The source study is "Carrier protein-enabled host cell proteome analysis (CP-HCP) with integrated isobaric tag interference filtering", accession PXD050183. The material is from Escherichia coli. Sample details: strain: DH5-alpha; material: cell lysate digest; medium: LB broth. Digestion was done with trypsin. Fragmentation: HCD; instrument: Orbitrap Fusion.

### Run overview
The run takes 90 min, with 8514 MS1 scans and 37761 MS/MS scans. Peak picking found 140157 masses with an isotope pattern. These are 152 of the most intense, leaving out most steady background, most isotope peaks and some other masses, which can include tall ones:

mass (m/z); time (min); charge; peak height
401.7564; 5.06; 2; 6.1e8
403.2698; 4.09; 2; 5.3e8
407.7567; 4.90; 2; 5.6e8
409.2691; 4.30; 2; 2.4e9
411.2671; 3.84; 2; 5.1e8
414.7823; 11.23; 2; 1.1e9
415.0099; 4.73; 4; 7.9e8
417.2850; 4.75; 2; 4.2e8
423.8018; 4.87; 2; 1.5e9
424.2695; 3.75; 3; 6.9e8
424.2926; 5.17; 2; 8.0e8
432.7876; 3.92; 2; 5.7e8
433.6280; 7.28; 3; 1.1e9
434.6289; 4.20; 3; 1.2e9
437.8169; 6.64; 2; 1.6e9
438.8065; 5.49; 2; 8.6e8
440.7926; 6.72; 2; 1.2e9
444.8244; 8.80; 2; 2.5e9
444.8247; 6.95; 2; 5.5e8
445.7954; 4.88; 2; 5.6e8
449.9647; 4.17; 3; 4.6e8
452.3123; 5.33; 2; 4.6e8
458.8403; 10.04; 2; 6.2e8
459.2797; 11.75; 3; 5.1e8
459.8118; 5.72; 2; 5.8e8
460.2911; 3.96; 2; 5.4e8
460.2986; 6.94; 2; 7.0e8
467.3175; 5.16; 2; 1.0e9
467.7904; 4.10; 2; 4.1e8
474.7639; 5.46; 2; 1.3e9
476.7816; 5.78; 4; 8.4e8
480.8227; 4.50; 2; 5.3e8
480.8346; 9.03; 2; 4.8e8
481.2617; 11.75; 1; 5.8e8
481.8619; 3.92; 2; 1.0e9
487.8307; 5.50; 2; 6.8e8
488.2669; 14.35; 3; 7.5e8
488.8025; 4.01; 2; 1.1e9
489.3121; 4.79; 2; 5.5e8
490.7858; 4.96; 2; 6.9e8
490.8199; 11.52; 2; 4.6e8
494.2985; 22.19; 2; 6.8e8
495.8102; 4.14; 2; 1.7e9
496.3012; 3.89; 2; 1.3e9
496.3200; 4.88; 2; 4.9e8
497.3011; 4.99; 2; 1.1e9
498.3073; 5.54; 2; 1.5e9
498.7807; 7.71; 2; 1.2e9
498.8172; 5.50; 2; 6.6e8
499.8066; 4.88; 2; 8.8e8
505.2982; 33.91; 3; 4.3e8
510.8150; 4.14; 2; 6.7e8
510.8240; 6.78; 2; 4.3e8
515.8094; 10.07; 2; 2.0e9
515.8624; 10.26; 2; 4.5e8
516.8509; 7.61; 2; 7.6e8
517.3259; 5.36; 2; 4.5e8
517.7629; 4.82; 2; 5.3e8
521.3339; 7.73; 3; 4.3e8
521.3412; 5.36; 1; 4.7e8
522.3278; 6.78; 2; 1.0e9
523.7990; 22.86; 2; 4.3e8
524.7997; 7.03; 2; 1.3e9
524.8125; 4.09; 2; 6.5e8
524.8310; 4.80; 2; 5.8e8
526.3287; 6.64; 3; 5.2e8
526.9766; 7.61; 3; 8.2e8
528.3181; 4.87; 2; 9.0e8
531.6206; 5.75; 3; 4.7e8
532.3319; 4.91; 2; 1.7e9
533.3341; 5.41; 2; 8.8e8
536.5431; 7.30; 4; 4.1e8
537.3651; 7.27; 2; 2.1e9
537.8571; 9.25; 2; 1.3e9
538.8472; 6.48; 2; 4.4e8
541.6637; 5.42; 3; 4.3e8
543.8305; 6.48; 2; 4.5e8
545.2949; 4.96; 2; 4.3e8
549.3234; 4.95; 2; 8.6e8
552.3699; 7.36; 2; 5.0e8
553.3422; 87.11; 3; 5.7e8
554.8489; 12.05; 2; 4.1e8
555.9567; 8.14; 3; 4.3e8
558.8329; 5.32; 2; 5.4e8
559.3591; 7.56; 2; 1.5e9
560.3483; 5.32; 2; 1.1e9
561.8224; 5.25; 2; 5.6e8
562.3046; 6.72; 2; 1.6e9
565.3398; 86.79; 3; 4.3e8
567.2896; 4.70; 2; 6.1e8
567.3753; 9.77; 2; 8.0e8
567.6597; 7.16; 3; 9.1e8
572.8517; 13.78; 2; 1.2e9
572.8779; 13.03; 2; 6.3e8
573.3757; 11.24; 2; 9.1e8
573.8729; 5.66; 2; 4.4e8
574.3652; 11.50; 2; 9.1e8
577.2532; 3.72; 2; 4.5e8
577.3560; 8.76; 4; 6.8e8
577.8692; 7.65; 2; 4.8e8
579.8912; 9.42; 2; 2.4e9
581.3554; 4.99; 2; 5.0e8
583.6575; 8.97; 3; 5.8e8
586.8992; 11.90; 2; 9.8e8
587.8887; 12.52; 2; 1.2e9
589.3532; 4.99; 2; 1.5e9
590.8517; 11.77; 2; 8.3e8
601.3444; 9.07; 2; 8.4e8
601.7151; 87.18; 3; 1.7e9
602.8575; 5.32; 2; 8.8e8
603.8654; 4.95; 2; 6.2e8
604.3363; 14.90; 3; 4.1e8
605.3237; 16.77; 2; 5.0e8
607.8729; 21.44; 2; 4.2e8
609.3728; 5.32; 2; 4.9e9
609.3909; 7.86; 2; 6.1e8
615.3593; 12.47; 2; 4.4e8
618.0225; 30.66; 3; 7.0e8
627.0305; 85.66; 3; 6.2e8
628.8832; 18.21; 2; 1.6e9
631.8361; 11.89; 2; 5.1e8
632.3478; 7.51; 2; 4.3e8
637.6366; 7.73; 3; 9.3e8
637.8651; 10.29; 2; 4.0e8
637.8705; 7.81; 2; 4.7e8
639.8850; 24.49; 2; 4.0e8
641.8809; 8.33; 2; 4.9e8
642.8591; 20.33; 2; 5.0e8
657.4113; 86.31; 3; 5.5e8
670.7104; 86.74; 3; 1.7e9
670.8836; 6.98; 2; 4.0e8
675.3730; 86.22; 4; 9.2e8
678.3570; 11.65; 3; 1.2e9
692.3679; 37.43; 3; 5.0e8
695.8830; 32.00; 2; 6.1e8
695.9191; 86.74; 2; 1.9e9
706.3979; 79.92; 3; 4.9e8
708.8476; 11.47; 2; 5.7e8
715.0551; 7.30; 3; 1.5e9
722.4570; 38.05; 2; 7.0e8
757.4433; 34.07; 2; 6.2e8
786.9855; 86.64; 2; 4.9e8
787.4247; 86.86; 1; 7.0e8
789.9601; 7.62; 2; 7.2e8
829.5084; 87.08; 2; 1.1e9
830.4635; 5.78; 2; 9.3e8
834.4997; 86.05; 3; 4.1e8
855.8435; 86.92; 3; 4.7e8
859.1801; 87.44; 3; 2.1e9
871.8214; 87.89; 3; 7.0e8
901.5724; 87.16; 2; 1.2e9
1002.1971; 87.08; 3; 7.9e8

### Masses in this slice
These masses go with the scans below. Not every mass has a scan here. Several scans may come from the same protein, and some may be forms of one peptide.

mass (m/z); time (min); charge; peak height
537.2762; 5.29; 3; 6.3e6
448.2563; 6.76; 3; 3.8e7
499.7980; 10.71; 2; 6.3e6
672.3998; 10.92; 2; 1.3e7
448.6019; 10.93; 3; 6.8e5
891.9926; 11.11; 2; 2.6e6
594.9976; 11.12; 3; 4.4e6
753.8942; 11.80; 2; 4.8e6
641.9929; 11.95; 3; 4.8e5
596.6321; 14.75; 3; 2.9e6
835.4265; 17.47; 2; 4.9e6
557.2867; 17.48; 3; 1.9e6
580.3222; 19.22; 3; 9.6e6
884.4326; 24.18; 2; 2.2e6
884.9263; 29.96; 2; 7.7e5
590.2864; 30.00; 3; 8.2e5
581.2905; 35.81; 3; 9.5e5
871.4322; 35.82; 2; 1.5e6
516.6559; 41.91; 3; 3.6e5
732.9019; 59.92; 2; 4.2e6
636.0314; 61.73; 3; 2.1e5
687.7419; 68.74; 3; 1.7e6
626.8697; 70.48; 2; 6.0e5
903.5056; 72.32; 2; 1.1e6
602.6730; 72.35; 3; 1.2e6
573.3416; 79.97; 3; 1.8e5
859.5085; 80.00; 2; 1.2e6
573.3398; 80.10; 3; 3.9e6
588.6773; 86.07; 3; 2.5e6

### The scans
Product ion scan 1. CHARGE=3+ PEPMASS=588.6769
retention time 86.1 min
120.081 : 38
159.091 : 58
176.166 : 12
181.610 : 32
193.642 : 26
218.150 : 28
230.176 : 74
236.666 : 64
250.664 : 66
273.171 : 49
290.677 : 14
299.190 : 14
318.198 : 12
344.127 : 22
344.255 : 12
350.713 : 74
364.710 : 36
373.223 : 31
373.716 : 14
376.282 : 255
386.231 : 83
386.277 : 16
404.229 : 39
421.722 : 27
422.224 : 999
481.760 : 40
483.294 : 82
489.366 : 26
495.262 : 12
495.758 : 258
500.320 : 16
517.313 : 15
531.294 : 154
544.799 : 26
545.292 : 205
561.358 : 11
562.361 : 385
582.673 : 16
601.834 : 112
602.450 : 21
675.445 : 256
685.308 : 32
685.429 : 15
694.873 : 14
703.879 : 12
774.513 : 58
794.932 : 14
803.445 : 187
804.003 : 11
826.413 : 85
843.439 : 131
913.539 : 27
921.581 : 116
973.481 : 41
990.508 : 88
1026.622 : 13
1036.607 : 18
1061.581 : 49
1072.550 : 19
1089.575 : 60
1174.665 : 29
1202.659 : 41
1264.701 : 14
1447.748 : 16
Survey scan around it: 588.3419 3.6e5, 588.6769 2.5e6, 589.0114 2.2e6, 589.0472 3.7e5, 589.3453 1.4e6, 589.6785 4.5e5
Fragment assignments: 376.282 [y1 +K(tmt)] | 562.361 [y2 +W] | 675.445 [y3 +L] | 774.513 [y4 +V] | 921.581 [y5 +F] | 1036.607 [y6 +D] | 1264.701 [y8 +PM] | 386.277 [b1 +(tmt)-R] | 193.642 [b1(2+)] | 500.320 [b2 +N] | 250.664 [b2(2+)] | 299.190 [b3(2+) +P] | 364.710 [b4(2+) +M] | 843.439 [b5 +D] | 422.224 [b5(2+)] | 990.508 [b6 +F] | 495.758 [b6(2+)] | 1089.575 [b7 +V] | 545.292 [b7(2+)] | 1202.659 [b8 +L] | 601.834 [b8(2+)] | 694.873 [b9(2+) +W] | 273.171 [y2-NH3(2+)] | 483.294 [b2-NH3] | 290.677 [b3-NH3(2+)] | 826.413 [b5-NH3] | 973.481 [b6-NH3] | 1072.550 [b7-NH3] | 1061.581 [a7] | 1174.665 [a8] | 582.673 [precursor-H2O(3+)] | 344.127 [internal PMD] | 120.081 [F immonium] | 159.091 [W immonium]
Potential peptides:
1. (tmt)-RNPMDFVLWK(tmt)	confident

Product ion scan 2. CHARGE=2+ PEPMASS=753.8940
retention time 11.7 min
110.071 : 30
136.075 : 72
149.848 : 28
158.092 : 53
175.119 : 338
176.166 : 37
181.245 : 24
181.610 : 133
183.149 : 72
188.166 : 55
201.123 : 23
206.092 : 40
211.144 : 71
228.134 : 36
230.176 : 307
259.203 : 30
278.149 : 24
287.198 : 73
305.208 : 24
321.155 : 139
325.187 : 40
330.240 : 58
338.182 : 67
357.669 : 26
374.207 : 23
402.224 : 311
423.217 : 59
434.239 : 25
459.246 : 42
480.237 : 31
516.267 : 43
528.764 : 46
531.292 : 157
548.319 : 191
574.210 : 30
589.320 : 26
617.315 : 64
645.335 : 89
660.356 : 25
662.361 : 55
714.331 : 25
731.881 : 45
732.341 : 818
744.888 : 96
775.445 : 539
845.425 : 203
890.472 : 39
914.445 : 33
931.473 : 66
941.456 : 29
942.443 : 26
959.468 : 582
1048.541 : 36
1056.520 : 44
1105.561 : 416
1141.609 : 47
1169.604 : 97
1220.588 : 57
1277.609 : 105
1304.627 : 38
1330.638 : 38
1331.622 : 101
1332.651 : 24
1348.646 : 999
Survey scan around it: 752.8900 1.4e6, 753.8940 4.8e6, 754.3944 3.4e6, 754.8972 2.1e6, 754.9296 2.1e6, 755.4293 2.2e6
Fragment assignments: 175.119 [y1 +R] | 338.182 [y2 +Y] | 548.319 [y4 +PL] | 662.361 [y5 +N] | 775.445 [y6 +I] | 890.472 [y7 +D] | 1048.541 [y9 +GT] | 1105.561 [y10 +G] | 1220.588 [y11 +D] | 402.224 [b2 +(tmt)-GD] | 459.246 [b3 +G] | 516.267 [b4 +G] | 617.315 [b5 +T] | 732.341 [b6 +D] | 845.425 [b7 +I] | 959.468 [b8 +N] | 1056.520 [b9 +P] | 1169.604 [b10 +L] | 1332.651 [b11 +Y] | 158.092 [y1-NH3] | 321.155 [y2-NH3] | 434.239 [y3-NH3] | 531.292 [y4-NH3] | 645.335 [y5-NH3] | 714.331 [b6-H2O] | 941.456 [b8-H2O] | 942.443 [b8-NH3] | 931.473 [a8] | 1141.609 [a10] | 744.888 [precursor-H2O(2+)] | 183.149 [internal PL-CO] | 211.144 [internal PL] | 228.134 [internal IN] | 325.187 [internal INP] | 374.207 [internal PLY] | 136.075 [Y immonium]
Potential peptides:
1. (tmt)-GDGGTDINPLYR	confident

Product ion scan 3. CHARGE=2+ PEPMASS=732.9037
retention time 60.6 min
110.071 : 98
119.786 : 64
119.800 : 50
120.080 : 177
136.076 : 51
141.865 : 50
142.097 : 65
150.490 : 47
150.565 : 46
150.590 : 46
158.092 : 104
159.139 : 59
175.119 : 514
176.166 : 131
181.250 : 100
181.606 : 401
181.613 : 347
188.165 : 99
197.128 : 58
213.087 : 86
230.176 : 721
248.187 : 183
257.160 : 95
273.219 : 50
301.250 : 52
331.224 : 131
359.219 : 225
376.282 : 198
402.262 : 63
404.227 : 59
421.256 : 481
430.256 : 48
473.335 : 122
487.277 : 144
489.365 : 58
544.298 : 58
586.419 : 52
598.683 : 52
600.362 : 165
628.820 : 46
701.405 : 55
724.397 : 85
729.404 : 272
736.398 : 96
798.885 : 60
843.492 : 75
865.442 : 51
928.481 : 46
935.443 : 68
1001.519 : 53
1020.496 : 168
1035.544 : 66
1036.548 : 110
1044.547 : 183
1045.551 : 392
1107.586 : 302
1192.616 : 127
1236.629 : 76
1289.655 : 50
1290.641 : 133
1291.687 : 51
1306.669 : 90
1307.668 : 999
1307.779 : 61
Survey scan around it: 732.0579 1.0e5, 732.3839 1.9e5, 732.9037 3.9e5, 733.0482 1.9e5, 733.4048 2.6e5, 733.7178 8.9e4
Fragment assignments: 175.119 [y1 +R] | 421.256 [y3 +FV] | 736.398 [y6 +LSD] | 865.442 [y7 +E] | 1035.544 [y9 +GI] | 359.219 [b1 +(tmt)-E] | 430.256 [b2 +A] | 487.277 [b3 +G] | 600.362 [b4 +I] | 729.404 [b5 +E] | 1044.547 [b8 +LSD] | 158.092 [y1-NH3] | 257.160 [y2-NH3] | 404.227 [y3-NH3] | 331.224 [a1] | 402.262 [a2] | 701.405 [a5] | 724.397 [precursor-NH3(2+)] | 120.080 [F immonium]
Potential peptides:
1. (tmt)-EAGIELSDFVR	confident

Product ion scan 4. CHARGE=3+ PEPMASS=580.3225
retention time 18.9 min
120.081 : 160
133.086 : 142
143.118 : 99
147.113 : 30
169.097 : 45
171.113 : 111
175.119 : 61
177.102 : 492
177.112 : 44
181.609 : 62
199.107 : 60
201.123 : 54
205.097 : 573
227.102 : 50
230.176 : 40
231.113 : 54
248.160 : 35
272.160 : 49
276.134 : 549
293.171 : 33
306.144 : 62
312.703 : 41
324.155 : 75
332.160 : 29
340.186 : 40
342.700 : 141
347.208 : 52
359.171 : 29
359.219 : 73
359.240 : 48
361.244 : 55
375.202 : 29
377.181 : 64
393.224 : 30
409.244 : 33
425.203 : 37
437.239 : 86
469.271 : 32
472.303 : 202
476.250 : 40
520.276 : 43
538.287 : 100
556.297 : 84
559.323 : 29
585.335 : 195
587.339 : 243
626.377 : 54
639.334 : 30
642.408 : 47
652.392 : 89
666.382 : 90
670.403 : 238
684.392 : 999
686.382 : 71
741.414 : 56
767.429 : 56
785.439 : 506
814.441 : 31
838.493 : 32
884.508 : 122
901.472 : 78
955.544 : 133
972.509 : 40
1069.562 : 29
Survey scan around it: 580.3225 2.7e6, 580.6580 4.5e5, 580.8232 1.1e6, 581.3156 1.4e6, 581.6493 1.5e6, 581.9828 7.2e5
Fragment assignments: 175.119 [y1 +R] | 359.240 [y3 +AL] | 585.335 [y5 +PE] | 293.171 [y5(2+)] | 686.382 [y6 +T] | 814.441 [y7 +Q] | 901.472 [y8 +S] | 972.509 [y9 +A] | 1069.562 [y10 +P] | 670.403 [b4] | 838.493 [b6 +PA] | 652.392 [b4-H2O]
Potential peptides:
1. (tmt)-ELPTPASQTPEALR	confident

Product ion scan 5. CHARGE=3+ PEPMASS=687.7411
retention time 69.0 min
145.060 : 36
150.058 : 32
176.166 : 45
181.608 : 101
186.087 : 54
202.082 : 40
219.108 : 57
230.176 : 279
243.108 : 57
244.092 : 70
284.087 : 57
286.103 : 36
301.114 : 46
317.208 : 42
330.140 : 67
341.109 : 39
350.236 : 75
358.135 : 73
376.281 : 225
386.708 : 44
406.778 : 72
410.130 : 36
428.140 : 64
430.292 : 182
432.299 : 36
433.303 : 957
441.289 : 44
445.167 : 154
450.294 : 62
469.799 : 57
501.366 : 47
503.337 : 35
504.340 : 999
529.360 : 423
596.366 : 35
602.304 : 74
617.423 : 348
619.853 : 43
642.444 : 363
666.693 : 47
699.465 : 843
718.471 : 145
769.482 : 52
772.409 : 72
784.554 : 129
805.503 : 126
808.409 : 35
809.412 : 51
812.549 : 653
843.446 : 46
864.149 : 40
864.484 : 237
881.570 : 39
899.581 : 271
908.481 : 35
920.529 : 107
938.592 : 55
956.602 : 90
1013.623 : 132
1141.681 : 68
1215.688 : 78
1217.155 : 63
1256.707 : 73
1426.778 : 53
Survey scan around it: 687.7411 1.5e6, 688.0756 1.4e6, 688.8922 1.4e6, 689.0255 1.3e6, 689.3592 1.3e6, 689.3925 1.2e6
Fragment assignments: 376.281 [y1 +K(tmt)] | 433.303 [y2 +G] | 504.340 [y3 +A] | 617.423 [y4 +L] | 718.471 [y5 +T] | 805.503 [y6 +S] | 920.529 [y7 +D] | 317.208 [b1 +(tmt)-S] | 430.292 [b2 +L] | 529.360 [b3 +V] | 642.444 [b4 +L] | 699.465 [b5 +G] | 812.549 [b6 +I] | 899.581 [b7 +S] | 956.602 [b8 +G] | 1013.623 [b9 +G] | 1141.681 [b10 +Q] | 1256.707 [b11 +D] | 864.484 [y16-NH3(2+)] | 881.570 [b7-H2O] | 938.592 [b8-H2O] | 1426.778 [b13-H2O] | 501.366 [a3] | 784.554 [a6] | 145.060 [internal SG] | 186.087 [internal GQ] | 202.082 [internal SGG] | 243.108 [internal GGQ] | 244.092 [internal QD] | 301.114 [internal GQD] | 330.140 [internal SGGQ] | 358.135 [internal GGQD]
Potential peptides:
1. (tmt)-SLVLGISGGQDSTLAGK(tmt)	confident

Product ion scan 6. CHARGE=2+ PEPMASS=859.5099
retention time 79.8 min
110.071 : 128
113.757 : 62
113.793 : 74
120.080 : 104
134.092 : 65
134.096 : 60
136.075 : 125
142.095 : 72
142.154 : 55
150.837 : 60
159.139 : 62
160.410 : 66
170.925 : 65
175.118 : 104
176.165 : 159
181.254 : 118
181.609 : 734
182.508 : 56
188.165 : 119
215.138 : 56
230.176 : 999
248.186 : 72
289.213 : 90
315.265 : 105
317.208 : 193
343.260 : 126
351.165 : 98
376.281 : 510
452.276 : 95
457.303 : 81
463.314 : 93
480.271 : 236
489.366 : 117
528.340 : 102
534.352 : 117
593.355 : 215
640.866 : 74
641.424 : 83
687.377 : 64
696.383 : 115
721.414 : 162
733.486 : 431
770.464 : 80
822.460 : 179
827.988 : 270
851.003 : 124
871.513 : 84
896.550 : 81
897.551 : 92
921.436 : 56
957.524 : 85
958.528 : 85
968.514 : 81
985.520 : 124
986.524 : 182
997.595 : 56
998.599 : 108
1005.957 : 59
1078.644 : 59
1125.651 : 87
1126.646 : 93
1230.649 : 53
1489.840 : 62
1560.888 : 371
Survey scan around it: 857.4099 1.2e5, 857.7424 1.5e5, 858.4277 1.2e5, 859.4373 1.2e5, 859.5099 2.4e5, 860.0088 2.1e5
Fragment assignments: 376.281 [y1 +K(tmt)] | 489.366 [y2 +I] | 733.486 [y4 +PF] | 896.550 [y5 +Y] | 997.595 [y6 +T] | 1125.651 [y7 +Q] | 317.208 [b1 +(tmt)-S] | 480.271 [b2 +Y] | 593.355 [b3 +L] | 721.414 [b4 +Q] | 822.460 [b5 +T] | 985.520 [b6 +Y] | 968.514 [b6-NH3] | 289.213 [a1] | 452.276 [a2] | 851.003 [precursor-NH3(2+)] | 120.080 [F immonium] | 136.075 [Y immonium] | 897.551 [y5 isotope] | 1126.646 [y7 isotope]
Potential peptides:
1. (tmt)-SYLQTYPFIK(tmt)	confident

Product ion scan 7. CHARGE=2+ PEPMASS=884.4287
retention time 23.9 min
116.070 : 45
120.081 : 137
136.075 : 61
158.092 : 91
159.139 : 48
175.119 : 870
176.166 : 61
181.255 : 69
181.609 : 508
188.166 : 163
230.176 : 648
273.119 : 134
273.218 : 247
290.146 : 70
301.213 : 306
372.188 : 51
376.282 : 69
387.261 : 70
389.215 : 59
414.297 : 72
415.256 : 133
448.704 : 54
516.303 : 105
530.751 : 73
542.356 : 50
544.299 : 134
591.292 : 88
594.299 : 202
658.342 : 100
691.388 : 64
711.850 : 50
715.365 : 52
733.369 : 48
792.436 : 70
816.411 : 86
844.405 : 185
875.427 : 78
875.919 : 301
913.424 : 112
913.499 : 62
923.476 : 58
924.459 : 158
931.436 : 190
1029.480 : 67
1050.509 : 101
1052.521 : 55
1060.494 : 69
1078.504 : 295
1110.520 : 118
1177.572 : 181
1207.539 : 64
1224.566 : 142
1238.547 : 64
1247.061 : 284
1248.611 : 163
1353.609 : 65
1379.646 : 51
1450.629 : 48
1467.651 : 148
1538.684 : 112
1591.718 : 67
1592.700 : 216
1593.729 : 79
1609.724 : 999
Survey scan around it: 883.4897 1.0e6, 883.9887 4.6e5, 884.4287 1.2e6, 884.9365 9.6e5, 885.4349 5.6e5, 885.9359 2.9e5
Fragment assignments: 175.119 [y1 +R] | 290.146 [y2 +D] | 389.215 [y3 +V] | 591.292 [y5 +AM] | 924.459 [y8 +SFV] | 1110.520 [y10 +GE] | 1224.566 [y11 +N] | 1353.609 [y12 +E] | 1467.651 [y13 +N] | 415.256 [b2 +(tmt)-AN] | 544.299 [b3 +E] | 658.342 [b4 +N] | 715.365 [b5 +G] | 844.405 [b6 +E] | 931.436 [b7 +S] | 1078.504 [b8 +F] | 1177.572 [b9 +V] | 1248.611 [b10 +A] | 1379.646 [b11 +M] | 1593.729 [b13 +VD] | 158.092 [y1-NH3] | 273.119 [y2-NH3] | 372.188 [y3-NH3] | 1207.539 [y11-NH3] | 1450.629 [y13-NH3] | 913.424 [b7-H2O] | 1060.494 [b8-H2O] | 387.261 [a2] | 516.303 [a3] | 816.411 [a6] | 1050.509 [a8] | 875.427 [precursor-H2O(2+)] | 875.919 [precursor-NH3(2+)] | 120.081 [F immonium]
Potential peptides:
1. (tmt)-ANENGESFVAMVDR	fairly confident

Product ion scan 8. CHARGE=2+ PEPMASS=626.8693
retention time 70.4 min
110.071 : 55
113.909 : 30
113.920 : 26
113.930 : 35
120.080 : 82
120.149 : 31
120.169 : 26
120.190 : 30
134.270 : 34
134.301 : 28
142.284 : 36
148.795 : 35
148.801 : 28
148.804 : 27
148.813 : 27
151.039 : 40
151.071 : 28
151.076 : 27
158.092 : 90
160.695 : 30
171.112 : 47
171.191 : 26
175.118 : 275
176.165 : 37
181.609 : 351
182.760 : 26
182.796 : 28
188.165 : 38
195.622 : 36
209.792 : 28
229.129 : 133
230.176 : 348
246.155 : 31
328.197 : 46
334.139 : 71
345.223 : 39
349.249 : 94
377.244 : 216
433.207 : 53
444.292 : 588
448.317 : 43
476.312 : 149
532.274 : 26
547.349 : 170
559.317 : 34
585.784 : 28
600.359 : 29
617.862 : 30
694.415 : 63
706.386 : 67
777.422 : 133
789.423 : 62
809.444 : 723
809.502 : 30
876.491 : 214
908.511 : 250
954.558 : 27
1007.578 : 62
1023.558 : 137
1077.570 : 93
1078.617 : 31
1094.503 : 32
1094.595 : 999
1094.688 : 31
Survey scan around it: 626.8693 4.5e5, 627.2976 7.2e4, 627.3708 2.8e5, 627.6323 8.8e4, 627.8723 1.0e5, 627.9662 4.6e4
Fragment assignments: 175.118 [y1 +R] | 246.155 [y2 +A] | 345.223 [y3 +V] | 444.292 [y4 +V] | 559.317 [y5 +D] | 706.386 [y6 +F] | 777.422 [y7 +A] | 876.491 [y8 +V] | 377.244 [b1 +(tmt)-F] | 476.312 [b2 +V] | 547.349 [b3 +A] | 694.415 [b4 +F] | 809.444 [b5 +D] | 908.511 [b6 +V] | 1007.578 [b7 +V] | 1078.617 [b8 +A] | 158.092 [y1-NH3] | 229.129 [y2-NH3] | 328.197 [y3-NH3] | 349.249 [a1] | 448.317 [a2] | 617.862 [precursor-H2O(2+)] | 171.112 [internal VA] | 334.139 [internal AFD] | 433.207 [internal VAFD] | 120.080 [F immonium]
Potential peptides:
1. (tmt)-FVAFDVVAR	confident

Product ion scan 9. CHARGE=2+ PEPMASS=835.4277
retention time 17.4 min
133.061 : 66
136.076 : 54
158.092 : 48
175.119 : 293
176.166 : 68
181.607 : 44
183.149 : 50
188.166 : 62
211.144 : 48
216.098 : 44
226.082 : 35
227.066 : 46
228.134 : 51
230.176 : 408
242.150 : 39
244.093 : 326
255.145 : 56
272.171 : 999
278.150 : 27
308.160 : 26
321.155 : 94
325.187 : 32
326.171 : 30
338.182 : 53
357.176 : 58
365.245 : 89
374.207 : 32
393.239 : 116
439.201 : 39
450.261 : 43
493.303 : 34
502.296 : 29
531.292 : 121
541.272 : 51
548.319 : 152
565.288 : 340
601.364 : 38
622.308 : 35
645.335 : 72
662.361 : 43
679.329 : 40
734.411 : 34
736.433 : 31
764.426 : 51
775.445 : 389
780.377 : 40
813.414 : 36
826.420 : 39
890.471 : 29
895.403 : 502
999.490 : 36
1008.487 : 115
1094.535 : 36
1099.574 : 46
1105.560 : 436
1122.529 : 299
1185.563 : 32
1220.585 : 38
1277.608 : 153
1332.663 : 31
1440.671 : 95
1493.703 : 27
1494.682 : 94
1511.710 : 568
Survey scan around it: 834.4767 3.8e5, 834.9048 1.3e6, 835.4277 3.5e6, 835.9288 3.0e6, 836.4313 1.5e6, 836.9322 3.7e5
Relative to scan 2, the neutral mass is about 163.07 Da heavier. Recurring here: that scan's y1, y2, y4, y5, y6, y7, y10 and y11. Moved by the same mass: that scan's b2 to 565.288 (b3 here), b3 to 622.308 (b4 here), b4 to 679.329 (b5 here), b5 to 780.377 (b6 here), b6 to 895.403 (b7 here).
Fragment assignments: 175.119 [y1 +R] | 338.182 [y2 +Y] | 548.319 [y4 +PL] | 662.361 [y5 +N] | 775.445 [y6 +I] | 890.471 [y7 +D] | 1105.560 [y10 +GGT] | 1220.585 [y11 +D] | 1277.608 [y12 +G] | 393.239 [b1 +(tmt)-Y] | 450.261 [b2 +G] | 565.288 [b3 +D] | 622.308 [b4 +G] | 679.329 [b5 +G] | 780.377 [b6 +T] | 895.403 [b7 +D] | 1008.487 [b8 +I] | 1122.529 [b9 +N] | 1332.663 [b11 +PL] | 158.092 [y1-NH3] | 321.155 [y2-NH3] | 531.292 [y4-NH3] | 645.335 [y5-NH3] | 365.245 [a1] | 1094.535 [a9] | 826.420 [precursor-H2O(2+)] | 183.149 [internal PL-CO] | 211.144 [internal PL] | 216.098 [internal GGT] | 228.134 [internal IN] | 325.187 [internal INP] | 374.207 [internal PLY] | 136.076 [Y immonium]
Potential peptides:
1. (tmt)-YGDGGTDINPLYR	confident

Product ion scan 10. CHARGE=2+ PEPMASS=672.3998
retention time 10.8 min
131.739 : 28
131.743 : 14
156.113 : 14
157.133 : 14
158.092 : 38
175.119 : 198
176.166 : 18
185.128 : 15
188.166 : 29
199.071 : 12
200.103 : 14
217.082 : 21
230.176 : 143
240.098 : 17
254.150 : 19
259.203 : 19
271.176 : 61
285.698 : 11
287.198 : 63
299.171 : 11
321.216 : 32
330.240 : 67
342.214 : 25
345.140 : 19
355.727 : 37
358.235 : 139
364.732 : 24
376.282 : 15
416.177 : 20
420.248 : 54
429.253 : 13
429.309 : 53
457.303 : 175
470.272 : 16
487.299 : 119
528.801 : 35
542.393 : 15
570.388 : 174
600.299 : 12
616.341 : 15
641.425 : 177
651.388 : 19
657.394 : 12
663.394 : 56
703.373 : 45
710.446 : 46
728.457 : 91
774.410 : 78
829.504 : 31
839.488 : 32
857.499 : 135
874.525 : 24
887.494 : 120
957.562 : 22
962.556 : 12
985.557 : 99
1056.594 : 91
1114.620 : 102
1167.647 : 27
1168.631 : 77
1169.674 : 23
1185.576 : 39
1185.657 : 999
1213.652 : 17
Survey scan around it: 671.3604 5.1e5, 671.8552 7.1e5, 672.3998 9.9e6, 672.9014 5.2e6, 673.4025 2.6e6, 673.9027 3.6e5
Fragment assignments: 175.119 [y1 +R] | 487.299 [y4 +QAL] | 616.341 [y5 +E] | 703.373 [y6 +S] | 774.410 [y7 +A] | 887.494 [y8 +L] | 358.235 [b2 +(tmt)-GA] | 457.303 [b3 +V] | 570.388 [b4 +L] | 641.425 [b5 +A] | 728.457 [b6 +S] | 857.499 [b7 +E] | 985.557 [b8 +Q] | 1056.594 [b9 +A] | 1169.674 [b10 +L] | 158.092 [y1-NH3] | 271.176 [y2-NH3] | 342.214 [y3-NH3] | 470.272 [y4-NH3] | 710.446 [b6-H2O] | 839.488 [b7-H2O] | 330.240 [a2] | 429.309 [a3] | 542.393 [a4] | 829.504 [a7] | 957.562 [a8] | 663.394 [precursor-H2O(2+)] | 157.133 [internal LA-CO] | 185.128 [internal LA] | 199.071 [internal SE-H2O] | 200.103 [internal QA] | 217.082 [internal SE] | 345.140 [internal SEQ] | 416.177 [internal ASEQ]
Potential peptides:
1. (tmt)-GAVLASEQALR	confident

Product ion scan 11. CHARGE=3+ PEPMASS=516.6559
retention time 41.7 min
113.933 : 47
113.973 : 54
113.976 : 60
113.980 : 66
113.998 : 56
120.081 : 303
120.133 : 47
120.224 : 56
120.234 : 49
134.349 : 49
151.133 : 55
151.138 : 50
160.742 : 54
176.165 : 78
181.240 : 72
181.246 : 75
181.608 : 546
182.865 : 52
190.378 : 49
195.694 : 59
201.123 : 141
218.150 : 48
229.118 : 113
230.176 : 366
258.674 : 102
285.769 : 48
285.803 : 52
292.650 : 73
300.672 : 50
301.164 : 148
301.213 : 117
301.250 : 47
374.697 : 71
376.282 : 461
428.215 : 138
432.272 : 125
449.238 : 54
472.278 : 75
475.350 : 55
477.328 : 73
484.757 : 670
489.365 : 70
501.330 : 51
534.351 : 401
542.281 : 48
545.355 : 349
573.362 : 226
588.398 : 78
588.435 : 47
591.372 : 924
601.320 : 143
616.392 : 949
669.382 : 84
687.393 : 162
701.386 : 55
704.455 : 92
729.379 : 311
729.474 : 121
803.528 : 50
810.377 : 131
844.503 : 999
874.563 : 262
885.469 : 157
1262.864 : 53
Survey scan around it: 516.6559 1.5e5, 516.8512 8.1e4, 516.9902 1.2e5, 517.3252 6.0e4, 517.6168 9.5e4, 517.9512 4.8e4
Fragment assignments: 376.282 [y1 +K(tmt)] | 477.328 [y2 +T] | 534.351 [y3 +G] | 591.372 [y4 +G] | 704.455 [y5 +I] | 432.272 [b2 +(tmt)-TT] | 545.355 [b3 +L] | 616.392 [b4 +A] | 729.474 [b5 +I] | 844.503 [b6 +D] | 258.674 [y3-H2O(2+)] | 573.362 [y4-H2O] | 588.398 [a4]
Potential peptides:
1. (tmt)-TTLAIDIGGTK(tmt)	confident

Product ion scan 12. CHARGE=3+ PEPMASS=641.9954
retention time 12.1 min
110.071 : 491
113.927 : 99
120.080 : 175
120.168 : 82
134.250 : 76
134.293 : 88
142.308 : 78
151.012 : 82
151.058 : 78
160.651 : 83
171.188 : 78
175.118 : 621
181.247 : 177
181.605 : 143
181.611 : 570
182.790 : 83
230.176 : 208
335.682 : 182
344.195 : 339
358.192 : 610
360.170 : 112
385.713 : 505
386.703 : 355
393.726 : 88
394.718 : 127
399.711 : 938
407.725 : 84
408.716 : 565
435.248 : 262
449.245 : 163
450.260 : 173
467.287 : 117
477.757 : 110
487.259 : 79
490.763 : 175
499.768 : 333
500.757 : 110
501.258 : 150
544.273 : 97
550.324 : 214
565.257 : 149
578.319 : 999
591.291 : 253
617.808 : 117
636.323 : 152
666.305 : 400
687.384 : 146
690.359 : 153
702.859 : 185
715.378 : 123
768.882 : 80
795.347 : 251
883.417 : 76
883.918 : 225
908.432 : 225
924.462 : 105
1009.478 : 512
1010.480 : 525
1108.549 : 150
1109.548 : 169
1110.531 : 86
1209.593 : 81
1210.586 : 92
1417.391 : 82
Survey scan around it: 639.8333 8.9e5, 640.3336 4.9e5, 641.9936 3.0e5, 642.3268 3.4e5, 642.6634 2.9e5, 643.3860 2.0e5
Against scan 7, this peptide measures about 156.12 Da heavier. Shared peaks include scan 7's y1, y5, y8 and y10.
Fragment assignments: 175.118 [y1 +R] | 591.291 [y5] | 690.359 [y6 +V] | 924.462 [y8 +SF] | 1110.531 [y10 +GE] | 407.725 [b5(2+)] | 500.757 [b7(2+) +GE] | 544.273 [b8(2+) +S] | 617.808 [b9(2+) +F] | 702.859 [b11(2+) +VA] | 636.323 [precursor-NH3(3+)] | 120.080 [F immonium]
Potential peptides:
1. (tmt)-RANENGESFVAMVDR	fairly confident

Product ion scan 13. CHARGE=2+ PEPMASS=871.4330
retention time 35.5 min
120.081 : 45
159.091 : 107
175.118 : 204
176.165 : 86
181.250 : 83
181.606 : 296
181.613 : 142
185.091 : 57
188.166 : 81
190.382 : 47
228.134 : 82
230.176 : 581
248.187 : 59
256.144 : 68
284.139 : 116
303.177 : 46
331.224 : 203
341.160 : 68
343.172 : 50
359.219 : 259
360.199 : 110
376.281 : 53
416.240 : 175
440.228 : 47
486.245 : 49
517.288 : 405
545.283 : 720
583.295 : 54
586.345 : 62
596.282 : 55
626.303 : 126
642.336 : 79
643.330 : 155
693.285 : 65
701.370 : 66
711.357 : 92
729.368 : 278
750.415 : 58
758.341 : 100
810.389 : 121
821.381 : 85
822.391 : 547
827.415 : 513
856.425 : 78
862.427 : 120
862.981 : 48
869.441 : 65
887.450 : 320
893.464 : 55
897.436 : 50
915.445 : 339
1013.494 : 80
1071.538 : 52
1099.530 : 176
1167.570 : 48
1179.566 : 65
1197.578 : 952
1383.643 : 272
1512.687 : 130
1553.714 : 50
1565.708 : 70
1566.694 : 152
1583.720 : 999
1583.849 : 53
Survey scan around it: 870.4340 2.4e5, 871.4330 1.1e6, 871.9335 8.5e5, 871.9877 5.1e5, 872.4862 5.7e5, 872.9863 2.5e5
Fragment assignments: 175.118 [y1 +R] | 303.177 [y3 +AG] | 360.199 [y4 +G] | 643.330 [y6 +PW] | 827.415 [y8 +PS] | 1013.494 [y9 +W] | 1197.578 [y11 +PS] | 1383.643 [y13 +GE] | 545.283 [b3 +(tmt)-EGE] | 642.336 [b4 +P] | 729.368 [b5 +S] | 915.445 [b6 +W] | 1099.530 [b8 +PS] | 343.172 [y4-NH3] | 626.303 [y6-NH3] | 810.389 [y8-NH3] | 1179.566 [y11-H2O] | 711.357 [b5-H2O] | 897.436 [b6-H2O] | 517.288 [a3] | 701.370 [a5] | 887.450 [a6] | 862.427 [precursor-H2O(2+)] | 185.091 [internal PS] | 256.144 [internal WP-CO] | 284.139 [internal WP] | 341.160 [internal PWG] | 596.282 [internal PSPWGA] | 159.091 [W immonium]
Potential peptides:
1. (tmt)-EGEPSWPSPWGAGR	confident

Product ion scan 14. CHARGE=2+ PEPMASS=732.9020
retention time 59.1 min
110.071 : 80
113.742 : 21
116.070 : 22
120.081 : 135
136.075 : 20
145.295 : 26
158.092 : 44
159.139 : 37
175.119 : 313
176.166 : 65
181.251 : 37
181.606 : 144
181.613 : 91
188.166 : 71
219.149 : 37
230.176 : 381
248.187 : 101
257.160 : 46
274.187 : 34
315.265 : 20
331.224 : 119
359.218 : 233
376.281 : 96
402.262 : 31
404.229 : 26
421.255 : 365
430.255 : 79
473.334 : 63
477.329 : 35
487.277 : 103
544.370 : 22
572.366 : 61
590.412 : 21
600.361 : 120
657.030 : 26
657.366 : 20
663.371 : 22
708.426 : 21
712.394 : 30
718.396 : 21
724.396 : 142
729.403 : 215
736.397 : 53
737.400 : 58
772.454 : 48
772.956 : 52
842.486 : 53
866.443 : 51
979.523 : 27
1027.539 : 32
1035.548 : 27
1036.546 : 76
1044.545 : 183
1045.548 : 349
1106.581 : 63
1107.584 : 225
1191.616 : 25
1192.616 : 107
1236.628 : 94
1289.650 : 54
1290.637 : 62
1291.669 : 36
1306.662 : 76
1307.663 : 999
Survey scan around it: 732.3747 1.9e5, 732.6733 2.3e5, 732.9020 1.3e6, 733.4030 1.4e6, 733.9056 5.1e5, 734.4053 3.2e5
The same precursor as scan 3, but 2 min earlier. Shared peaks include scan 3's b3, b4, b5, b8, y1, y3, y6 and y9.
Fragment assignments: 175.119 [y1 +R] | 274.187 [y2 +V] | 421.255 [y3 +F] | 736.397 [y6 +LSD] | 1035.548 [y9 +GIE] | 1106.581 [y10 +A] | 359.218 [b1 +(tmt)-E] | 430.255 [b2 +A] | 487.277 [b3 +G] | 600.361 [b4 +I] | 729.403 [b5 +E] | 842.486 [b6 +L] | 1044.545 [b8 +SD] | 1191.616 [b9 +F] | 158.092 [y1-NH3] | 257.160 [y2-NH3] | 404.229 [y3-NH3] | 718.396 [y6-H2O] | 331.224 [a1] | 402.262 [a2] | 572.366 [a4] | 724.396 [precursor-NH3(2+)] | 120.081 [F immonium]
Potential peptides:
1. (tmt)-EAGIELSDFVR	confident

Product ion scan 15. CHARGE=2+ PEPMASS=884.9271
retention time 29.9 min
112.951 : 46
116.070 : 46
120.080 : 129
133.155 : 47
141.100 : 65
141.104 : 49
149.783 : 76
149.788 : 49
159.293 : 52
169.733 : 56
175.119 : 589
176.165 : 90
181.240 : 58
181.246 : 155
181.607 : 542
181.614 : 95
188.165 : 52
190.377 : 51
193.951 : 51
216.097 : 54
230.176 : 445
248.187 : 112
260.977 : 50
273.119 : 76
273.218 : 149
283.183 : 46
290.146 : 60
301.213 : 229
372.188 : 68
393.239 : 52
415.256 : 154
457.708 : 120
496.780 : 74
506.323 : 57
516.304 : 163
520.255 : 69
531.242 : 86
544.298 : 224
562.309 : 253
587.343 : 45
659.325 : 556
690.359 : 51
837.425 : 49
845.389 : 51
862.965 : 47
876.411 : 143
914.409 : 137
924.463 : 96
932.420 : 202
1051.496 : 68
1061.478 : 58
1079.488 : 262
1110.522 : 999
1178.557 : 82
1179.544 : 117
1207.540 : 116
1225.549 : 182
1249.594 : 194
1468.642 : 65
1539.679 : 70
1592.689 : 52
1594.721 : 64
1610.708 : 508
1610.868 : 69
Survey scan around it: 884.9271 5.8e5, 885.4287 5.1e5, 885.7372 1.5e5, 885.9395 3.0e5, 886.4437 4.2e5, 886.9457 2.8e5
Against scan 7, the neutral mass is about 1.00 Da heavier. Recurring here: that scan's b2, b3, y1, y2, y8 and y10. Moved by the same mass: that scan's b4 to 659.325, b6 to 845.389, b7 to 932.420, b8 to 1079.488, b9 to 1178.557.
Fragment assignments: 175.119 [y1 +R] | 290.146 [y2 +D] | 520.255 [y4 +MV] | 690.359 [y6 +VA] | 837.425 [y7 +F] | 924.463 [y8 +S] | 1110.522 [y10 +GE] | 1225.549 [y11 +N(deam)] | 1468.642 [y13 +NE] | 301.213 [b1 +(tmt)-A] | 415.256 [b2 +N] | 544.298 [b3 +E] | 659.325 [b4 +N(deam)] | 845.389 [b6 +GE] | 932.420 [b7 +S] | 1079.488 [b8 +F] | 1178.557 [b9 +V] | 1249.594 [b10 +A] | 1594.721 [b13 +MVD] | 273.119 [y2-NH3] | 372.188 [y3-NH3] | 1207.540 [y11-H2O] | 914.409 [b7-H2O] | 1061.478 [b8-H2O] | 516.304 [a3] | 1051.496 [a8] | 876.411 [precursor-NH3(2+)] | 120.080 [F immonium]
Potential peptides:
1. (tmt)-ANEN(deam)GESFVAMVDR	confident

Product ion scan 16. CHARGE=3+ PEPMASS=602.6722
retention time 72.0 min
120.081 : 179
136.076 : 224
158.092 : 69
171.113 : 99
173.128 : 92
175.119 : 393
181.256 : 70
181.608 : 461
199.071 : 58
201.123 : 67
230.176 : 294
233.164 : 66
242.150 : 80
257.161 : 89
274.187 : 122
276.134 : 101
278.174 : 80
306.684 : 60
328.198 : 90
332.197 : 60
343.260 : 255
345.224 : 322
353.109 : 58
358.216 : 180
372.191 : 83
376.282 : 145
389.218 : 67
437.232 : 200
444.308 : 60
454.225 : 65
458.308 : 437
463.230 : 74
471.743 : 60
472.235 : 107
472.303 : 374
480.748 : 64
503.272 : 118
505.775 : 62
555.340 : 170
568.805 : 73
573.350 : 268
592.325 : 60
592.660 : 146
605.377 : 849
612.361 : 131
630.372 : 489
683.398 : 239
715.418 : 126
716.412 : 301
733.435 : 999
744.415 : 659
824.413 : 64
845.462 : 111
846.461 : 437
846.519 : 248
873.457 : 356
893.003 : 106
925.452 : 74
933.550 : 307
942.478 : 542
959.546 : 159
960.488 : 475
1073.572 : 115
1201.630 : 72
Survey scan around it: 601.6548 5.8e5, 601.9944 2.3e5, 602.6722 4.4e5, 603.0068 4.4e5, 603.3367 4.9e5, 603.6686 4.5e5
Fragment assignments: 175.119 [y1 +R] | 274.187 [y2 +V] | 345.224 [y3 +A] | 458.308 [y4 +I] | 605.377 [y5 +F] | 733.435 [y6 +Q] | 846.519 [y7 +L] | 933.550 [y8 +S] | 343.260 [b1 +(tmt)-L] | 472.303 [b2 +E] | 573.350 [b3 +T] | 630.372 [b4 +G] | 744.415 [b5 +N] | 873.457 [b6 +E] | 960.488 [b7 +S] | 1073.572 [b8 +L] | 1201.630 [b9 +Q] | 158.092 [y1-NH3] | 257.161 [y2-NH3] | 328.198 [y3-NH3] | 716.412 [y6-NH3] | 555.340 [b3-H2O] | 612.361 [b4-H2O] | 942.478 [b7-H2O] | 444.308 [a2] | 845.462 [a6] | 171.113 [internal AV] | 173.128 [internal SL-CO] | 201.123 [internal SL] | 242.150 [internal LQ] | 276.134 [internal QF] | 332.197 [internal FIA] | 389.218 [internal LQF] | 120.081 [F immonium]
Potential peptides:
1. (tmt)-LETGNESLQFIAVR	confident

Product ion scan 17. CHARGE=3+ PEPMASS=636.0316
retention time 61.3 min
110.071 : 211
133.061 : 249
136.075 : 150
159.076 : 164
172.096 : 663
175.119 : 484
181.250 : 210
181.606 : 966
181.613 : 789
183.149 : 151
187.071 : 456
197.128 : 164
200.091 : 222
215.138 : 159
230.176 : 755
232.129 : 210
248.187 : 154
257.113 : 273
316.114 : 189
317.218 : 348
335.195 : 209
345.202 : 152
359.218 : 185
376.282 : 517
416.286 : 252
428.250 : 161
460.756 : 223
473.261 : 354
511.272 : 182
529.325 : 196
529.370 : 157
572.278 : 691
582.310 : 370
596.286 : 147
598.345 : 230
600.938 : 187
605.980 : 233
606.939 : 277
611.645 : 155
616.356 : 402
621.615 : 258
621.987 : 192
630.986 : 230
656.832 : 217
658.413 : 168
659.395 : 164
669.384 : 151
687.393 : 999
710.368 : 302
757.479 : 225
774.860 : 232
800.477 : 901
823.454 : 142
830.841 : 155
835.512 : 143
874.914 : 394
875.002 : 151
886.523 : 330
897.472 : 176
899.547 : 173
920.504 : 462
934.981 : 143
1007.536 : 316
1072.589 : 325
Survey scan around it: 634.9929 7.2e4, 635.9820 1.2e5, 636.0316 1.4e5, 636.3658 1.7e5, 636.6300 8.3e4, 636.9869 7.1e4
Fragment assignments: 175.119 [y1 +R] | 511.272 [y4 +HAQ] | 582.310 [y5 +A] | 710.368 [y6 +Q] | 823.454 [y7 +L] | 920.504 [y8 +P] | 460.756 [y8(2+)] | 1007.536 [y9 +S] | 345.202 [b1 +(tmt)-D] | 529.325 [b3 +AL] | 616.356 [b4 +S] | 687.393 [b5 +A] | 800.477 [b6 +L] | 899.547 [b7 +V] | 598.345 [b4-H2O] | 669.384 [b5-H2O] | 659.395 [a5] | 110.071 [H immonium]
Potential peptides:
1. (tmt)-DALSALVSPLQAHAQR	confident

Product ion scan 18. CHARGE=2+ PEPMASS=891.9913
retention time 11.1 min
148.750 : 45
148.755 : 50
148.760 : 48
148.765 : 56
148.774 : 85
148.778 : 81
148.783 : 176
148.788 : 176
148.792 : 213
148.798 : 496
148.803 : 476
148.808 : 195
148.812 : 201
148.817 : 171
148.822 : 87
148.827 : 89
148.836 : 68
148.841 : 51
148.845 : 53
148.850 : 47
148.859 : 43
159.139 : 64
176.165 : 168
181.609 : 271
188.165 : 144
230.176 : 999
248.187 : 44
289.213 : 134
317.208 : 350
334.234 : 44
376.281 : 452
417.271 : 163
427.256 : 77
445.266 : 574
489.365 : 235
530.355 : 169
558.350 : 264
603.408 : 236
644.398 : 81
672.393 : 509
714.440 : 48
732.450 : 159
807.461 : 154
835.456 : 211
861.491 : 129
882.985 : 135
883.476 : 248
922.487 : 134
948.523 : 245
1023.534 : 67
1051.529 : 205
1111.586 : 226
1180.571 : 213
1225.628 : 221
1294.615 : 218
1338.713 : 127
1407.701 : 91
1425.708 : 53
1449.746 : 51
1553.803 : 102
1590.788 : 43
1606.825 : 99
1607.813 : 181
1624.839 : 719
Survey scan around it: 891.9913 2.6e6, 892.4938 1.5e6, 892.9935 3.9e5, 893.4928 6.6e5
Fragment assignments: 376.281 [y1 +K(tmt)] | 489.365 [y2 +L] | 603.408 [y3 +N] | 732.450 [y4 +E] | 861.491 [y5 +E] | 948.523 [y6 +S] | 1111.586 [y7 +Y] | 1225.628 [y8 +N] | 1338.713 [y9 +L] | 317.208 [b1 +(tmt)-S] | 445.266 [b2 +Q] | 558.350 [b3 +L] | 672.393 [b4 +N] | 835.456 [b5 +Y] | 922.487 [b6 +S] | 1051.529 [b7 +E] | 1180.571 [b8 +E] | 1294.615 [b9 +N] | 1407.701 [b10 +L] | 714.440 [y4-H2O] | 1449.746 [y10-NH3] | 427.256 [b2-H2O] | 289.213 [a1] | 417.271 [a2] | 530.355 [a3] | 644.398 [a4] | 807.461 [a5] | 1023.534 [a7] | 882.985 [precursor-H2O(2+)] | 883.476 [precursor-NH3(2+)]
Potential peptides:
1. (tmt)-SQLNYSEENLK(tmt)	confident

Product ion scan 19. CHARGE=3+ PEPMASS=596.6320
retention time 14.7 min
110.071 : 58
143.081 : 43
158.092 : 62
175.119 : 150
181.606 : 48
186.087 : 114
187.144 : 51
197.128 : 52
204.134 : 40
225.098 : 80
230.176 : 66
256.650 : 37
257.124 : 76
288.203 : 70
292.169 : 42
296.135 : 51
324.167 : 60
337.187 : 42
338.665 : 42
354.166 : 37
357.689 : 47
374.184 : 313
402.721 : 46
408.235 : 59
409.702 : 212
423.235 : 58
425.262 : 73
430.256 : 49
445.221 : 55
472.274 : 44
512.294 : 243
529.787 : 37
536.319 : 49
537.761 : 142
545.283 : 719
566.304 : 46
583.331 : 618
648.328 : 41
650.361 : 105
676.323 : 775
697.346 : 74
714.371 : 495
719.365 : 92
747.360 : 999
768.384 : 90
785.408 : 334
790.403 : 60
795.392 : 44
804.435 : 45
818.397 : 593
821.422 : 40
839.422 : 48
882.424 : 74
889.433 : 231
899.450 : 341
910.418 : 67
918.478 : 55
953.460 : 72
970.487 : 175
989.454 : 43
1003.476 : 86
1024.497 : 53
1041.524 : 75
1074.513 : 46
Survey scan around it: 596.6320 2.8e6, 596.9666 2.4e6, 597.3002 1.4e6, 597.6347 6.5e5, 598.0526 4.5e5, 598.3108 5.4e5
Fragment assignments: 175.119 [y1 +R] | 288.203 [y2 +L] | 425.262 [y3 +H] | 512.294 [y4 +S] | 256.650 [y4(2+)] | 583.331 [y5 +A] | 292.169 [y5(2+)] | 714.371 [y6 +M] | 357.689 [y6(2+)] | 785.408 [y7 +A] | 899.450 [y8 +N] | 970.487 [y9 +A] | 1041.524 [y10 +A] | 676.323 [b4] | 747.360 [b5 +A] | 818.397 [b6 +A] | 889.433 [b7 +A] | 1003.476 [b8 +N] | 1074.513 [b9 +A] | 158.092 [y1-NH3] | 408.235 [y3-NH3] | 566.304 [y5-NH3] | 697.346 [y6-NH3] | 768.384 [y7-NH3] | 882.424 [y8-NH3] | 953.460 [y9-NH3] | 1024.497 [y10-NH3] | 143.081 [internal AA] | 186.087 [internal AN] | 225.098 [internal SH] | 257.124 [internal AAN] | 296.135 [internal ASH] | 110.071 [H immonium]
Potential peptides:
1. (tmt)-AEDMAAANAMASHLR	confident

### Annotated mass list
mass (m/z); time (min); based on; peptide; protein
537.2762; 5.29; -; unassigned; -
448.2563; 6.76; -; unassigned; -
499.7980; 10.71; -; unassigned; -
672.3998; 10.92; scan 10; (tmt)-GAVLASEQALR; nadE
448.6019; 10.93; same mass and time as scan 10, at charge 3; (tmt)-GAVLASEQALR; nadE
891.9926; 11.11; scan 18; (tmt)-SQLNYSEENLK(tmt); cysS
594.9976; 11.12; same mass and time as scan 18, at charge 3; (tmt)-SQLNYSEENLK(tmt); cysS
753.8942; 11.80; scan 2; (tmt)-GDGGTDINPLYR; nadE
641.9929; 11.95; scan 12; (tmt)-RANENGESFVAMVDR; cysS
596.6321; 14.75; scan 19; (tmt)-AEDMAAANAMASHLR; cysS
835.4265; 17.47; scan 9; (tmt)-YGDGGTDINPLYR; nadE
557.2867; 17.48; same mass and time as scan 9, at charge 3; (tmt)-YGDGGTDINPLYR; nadE
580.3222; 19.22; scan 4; (tmt)-ELPTPASQTPEALR; nanK
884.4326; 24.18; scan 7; (tmt)-ANENGESFVAMVDR; cysS
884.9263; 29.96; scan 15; (tmt)-ANEN(deam)GESFVAMVDR; cysS
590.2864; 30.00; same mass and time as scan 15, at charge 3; (tmt)-ANEN(deam)GESFVAMVDR; cysS
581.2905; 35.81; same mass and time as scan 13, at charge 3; (tmt)-EGEPSWPSPWGAGR; cysS
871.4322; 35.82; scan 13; (tmt)-EGEPSWPSPWGAGR; cysS
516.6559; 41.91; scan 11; (tmt)-TTLAIDIGGTK(tmt); nanK
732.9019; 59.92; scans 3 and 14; (tmt)-EAGIELSDFVR; nadE
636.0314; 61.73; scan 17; (tmt)-DALSALVSPLQAHAQR; nanK
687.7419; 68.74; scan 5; (tmt)-SLVLGISGGQDSTLAGK(tmt); nadE
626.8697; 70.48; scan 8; (tmt)-FVAFDVVAR; cysS
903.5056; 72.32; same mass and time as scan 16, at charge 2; (tmt)-LETGNESLQFIAVR; nadE
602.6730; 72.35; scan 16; (tmt)-LETGNESLQFIAVR; nadE
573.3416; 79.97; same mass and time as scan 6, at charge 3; (tmt)-SYLQTYPFIK(tmt); nadE
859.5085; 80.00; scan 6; (tmt)-SYLQTYPFIK(tmt); nadE
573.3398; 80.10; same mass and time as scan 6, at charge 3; (tmt)-SYLQTYPFIK(tmt); nadE
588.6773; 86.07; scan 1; (tmt)-RNPMDFVLWK(tmt); cysS

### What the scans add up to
- Scans 1, 7, 8, 12, 13, 15, 18 and 19: 7 peptides of Cysteine--tRNA ligase (cysS, P21888). These scans cover residues 44-52, 77-91, 176-185, 189-202, 300-310 and 371-385 of its 461 residues.
- Scans 2, 3, 5, 6, 9, 10, 14 and 16: 7 peptides of NH(3)-dependent NAD(+) synthetase (nadE, P18843). These scans cover residues 32-58, 69-82, 113-134 and 174-186 of its 275 residues.
- Scans 4, 11 and 17: 3 peptides of N-acetylmannosamine kinase (nanK, Q8X9H0). These scans cover residues 2-12 and 29-58 of its 291 residues.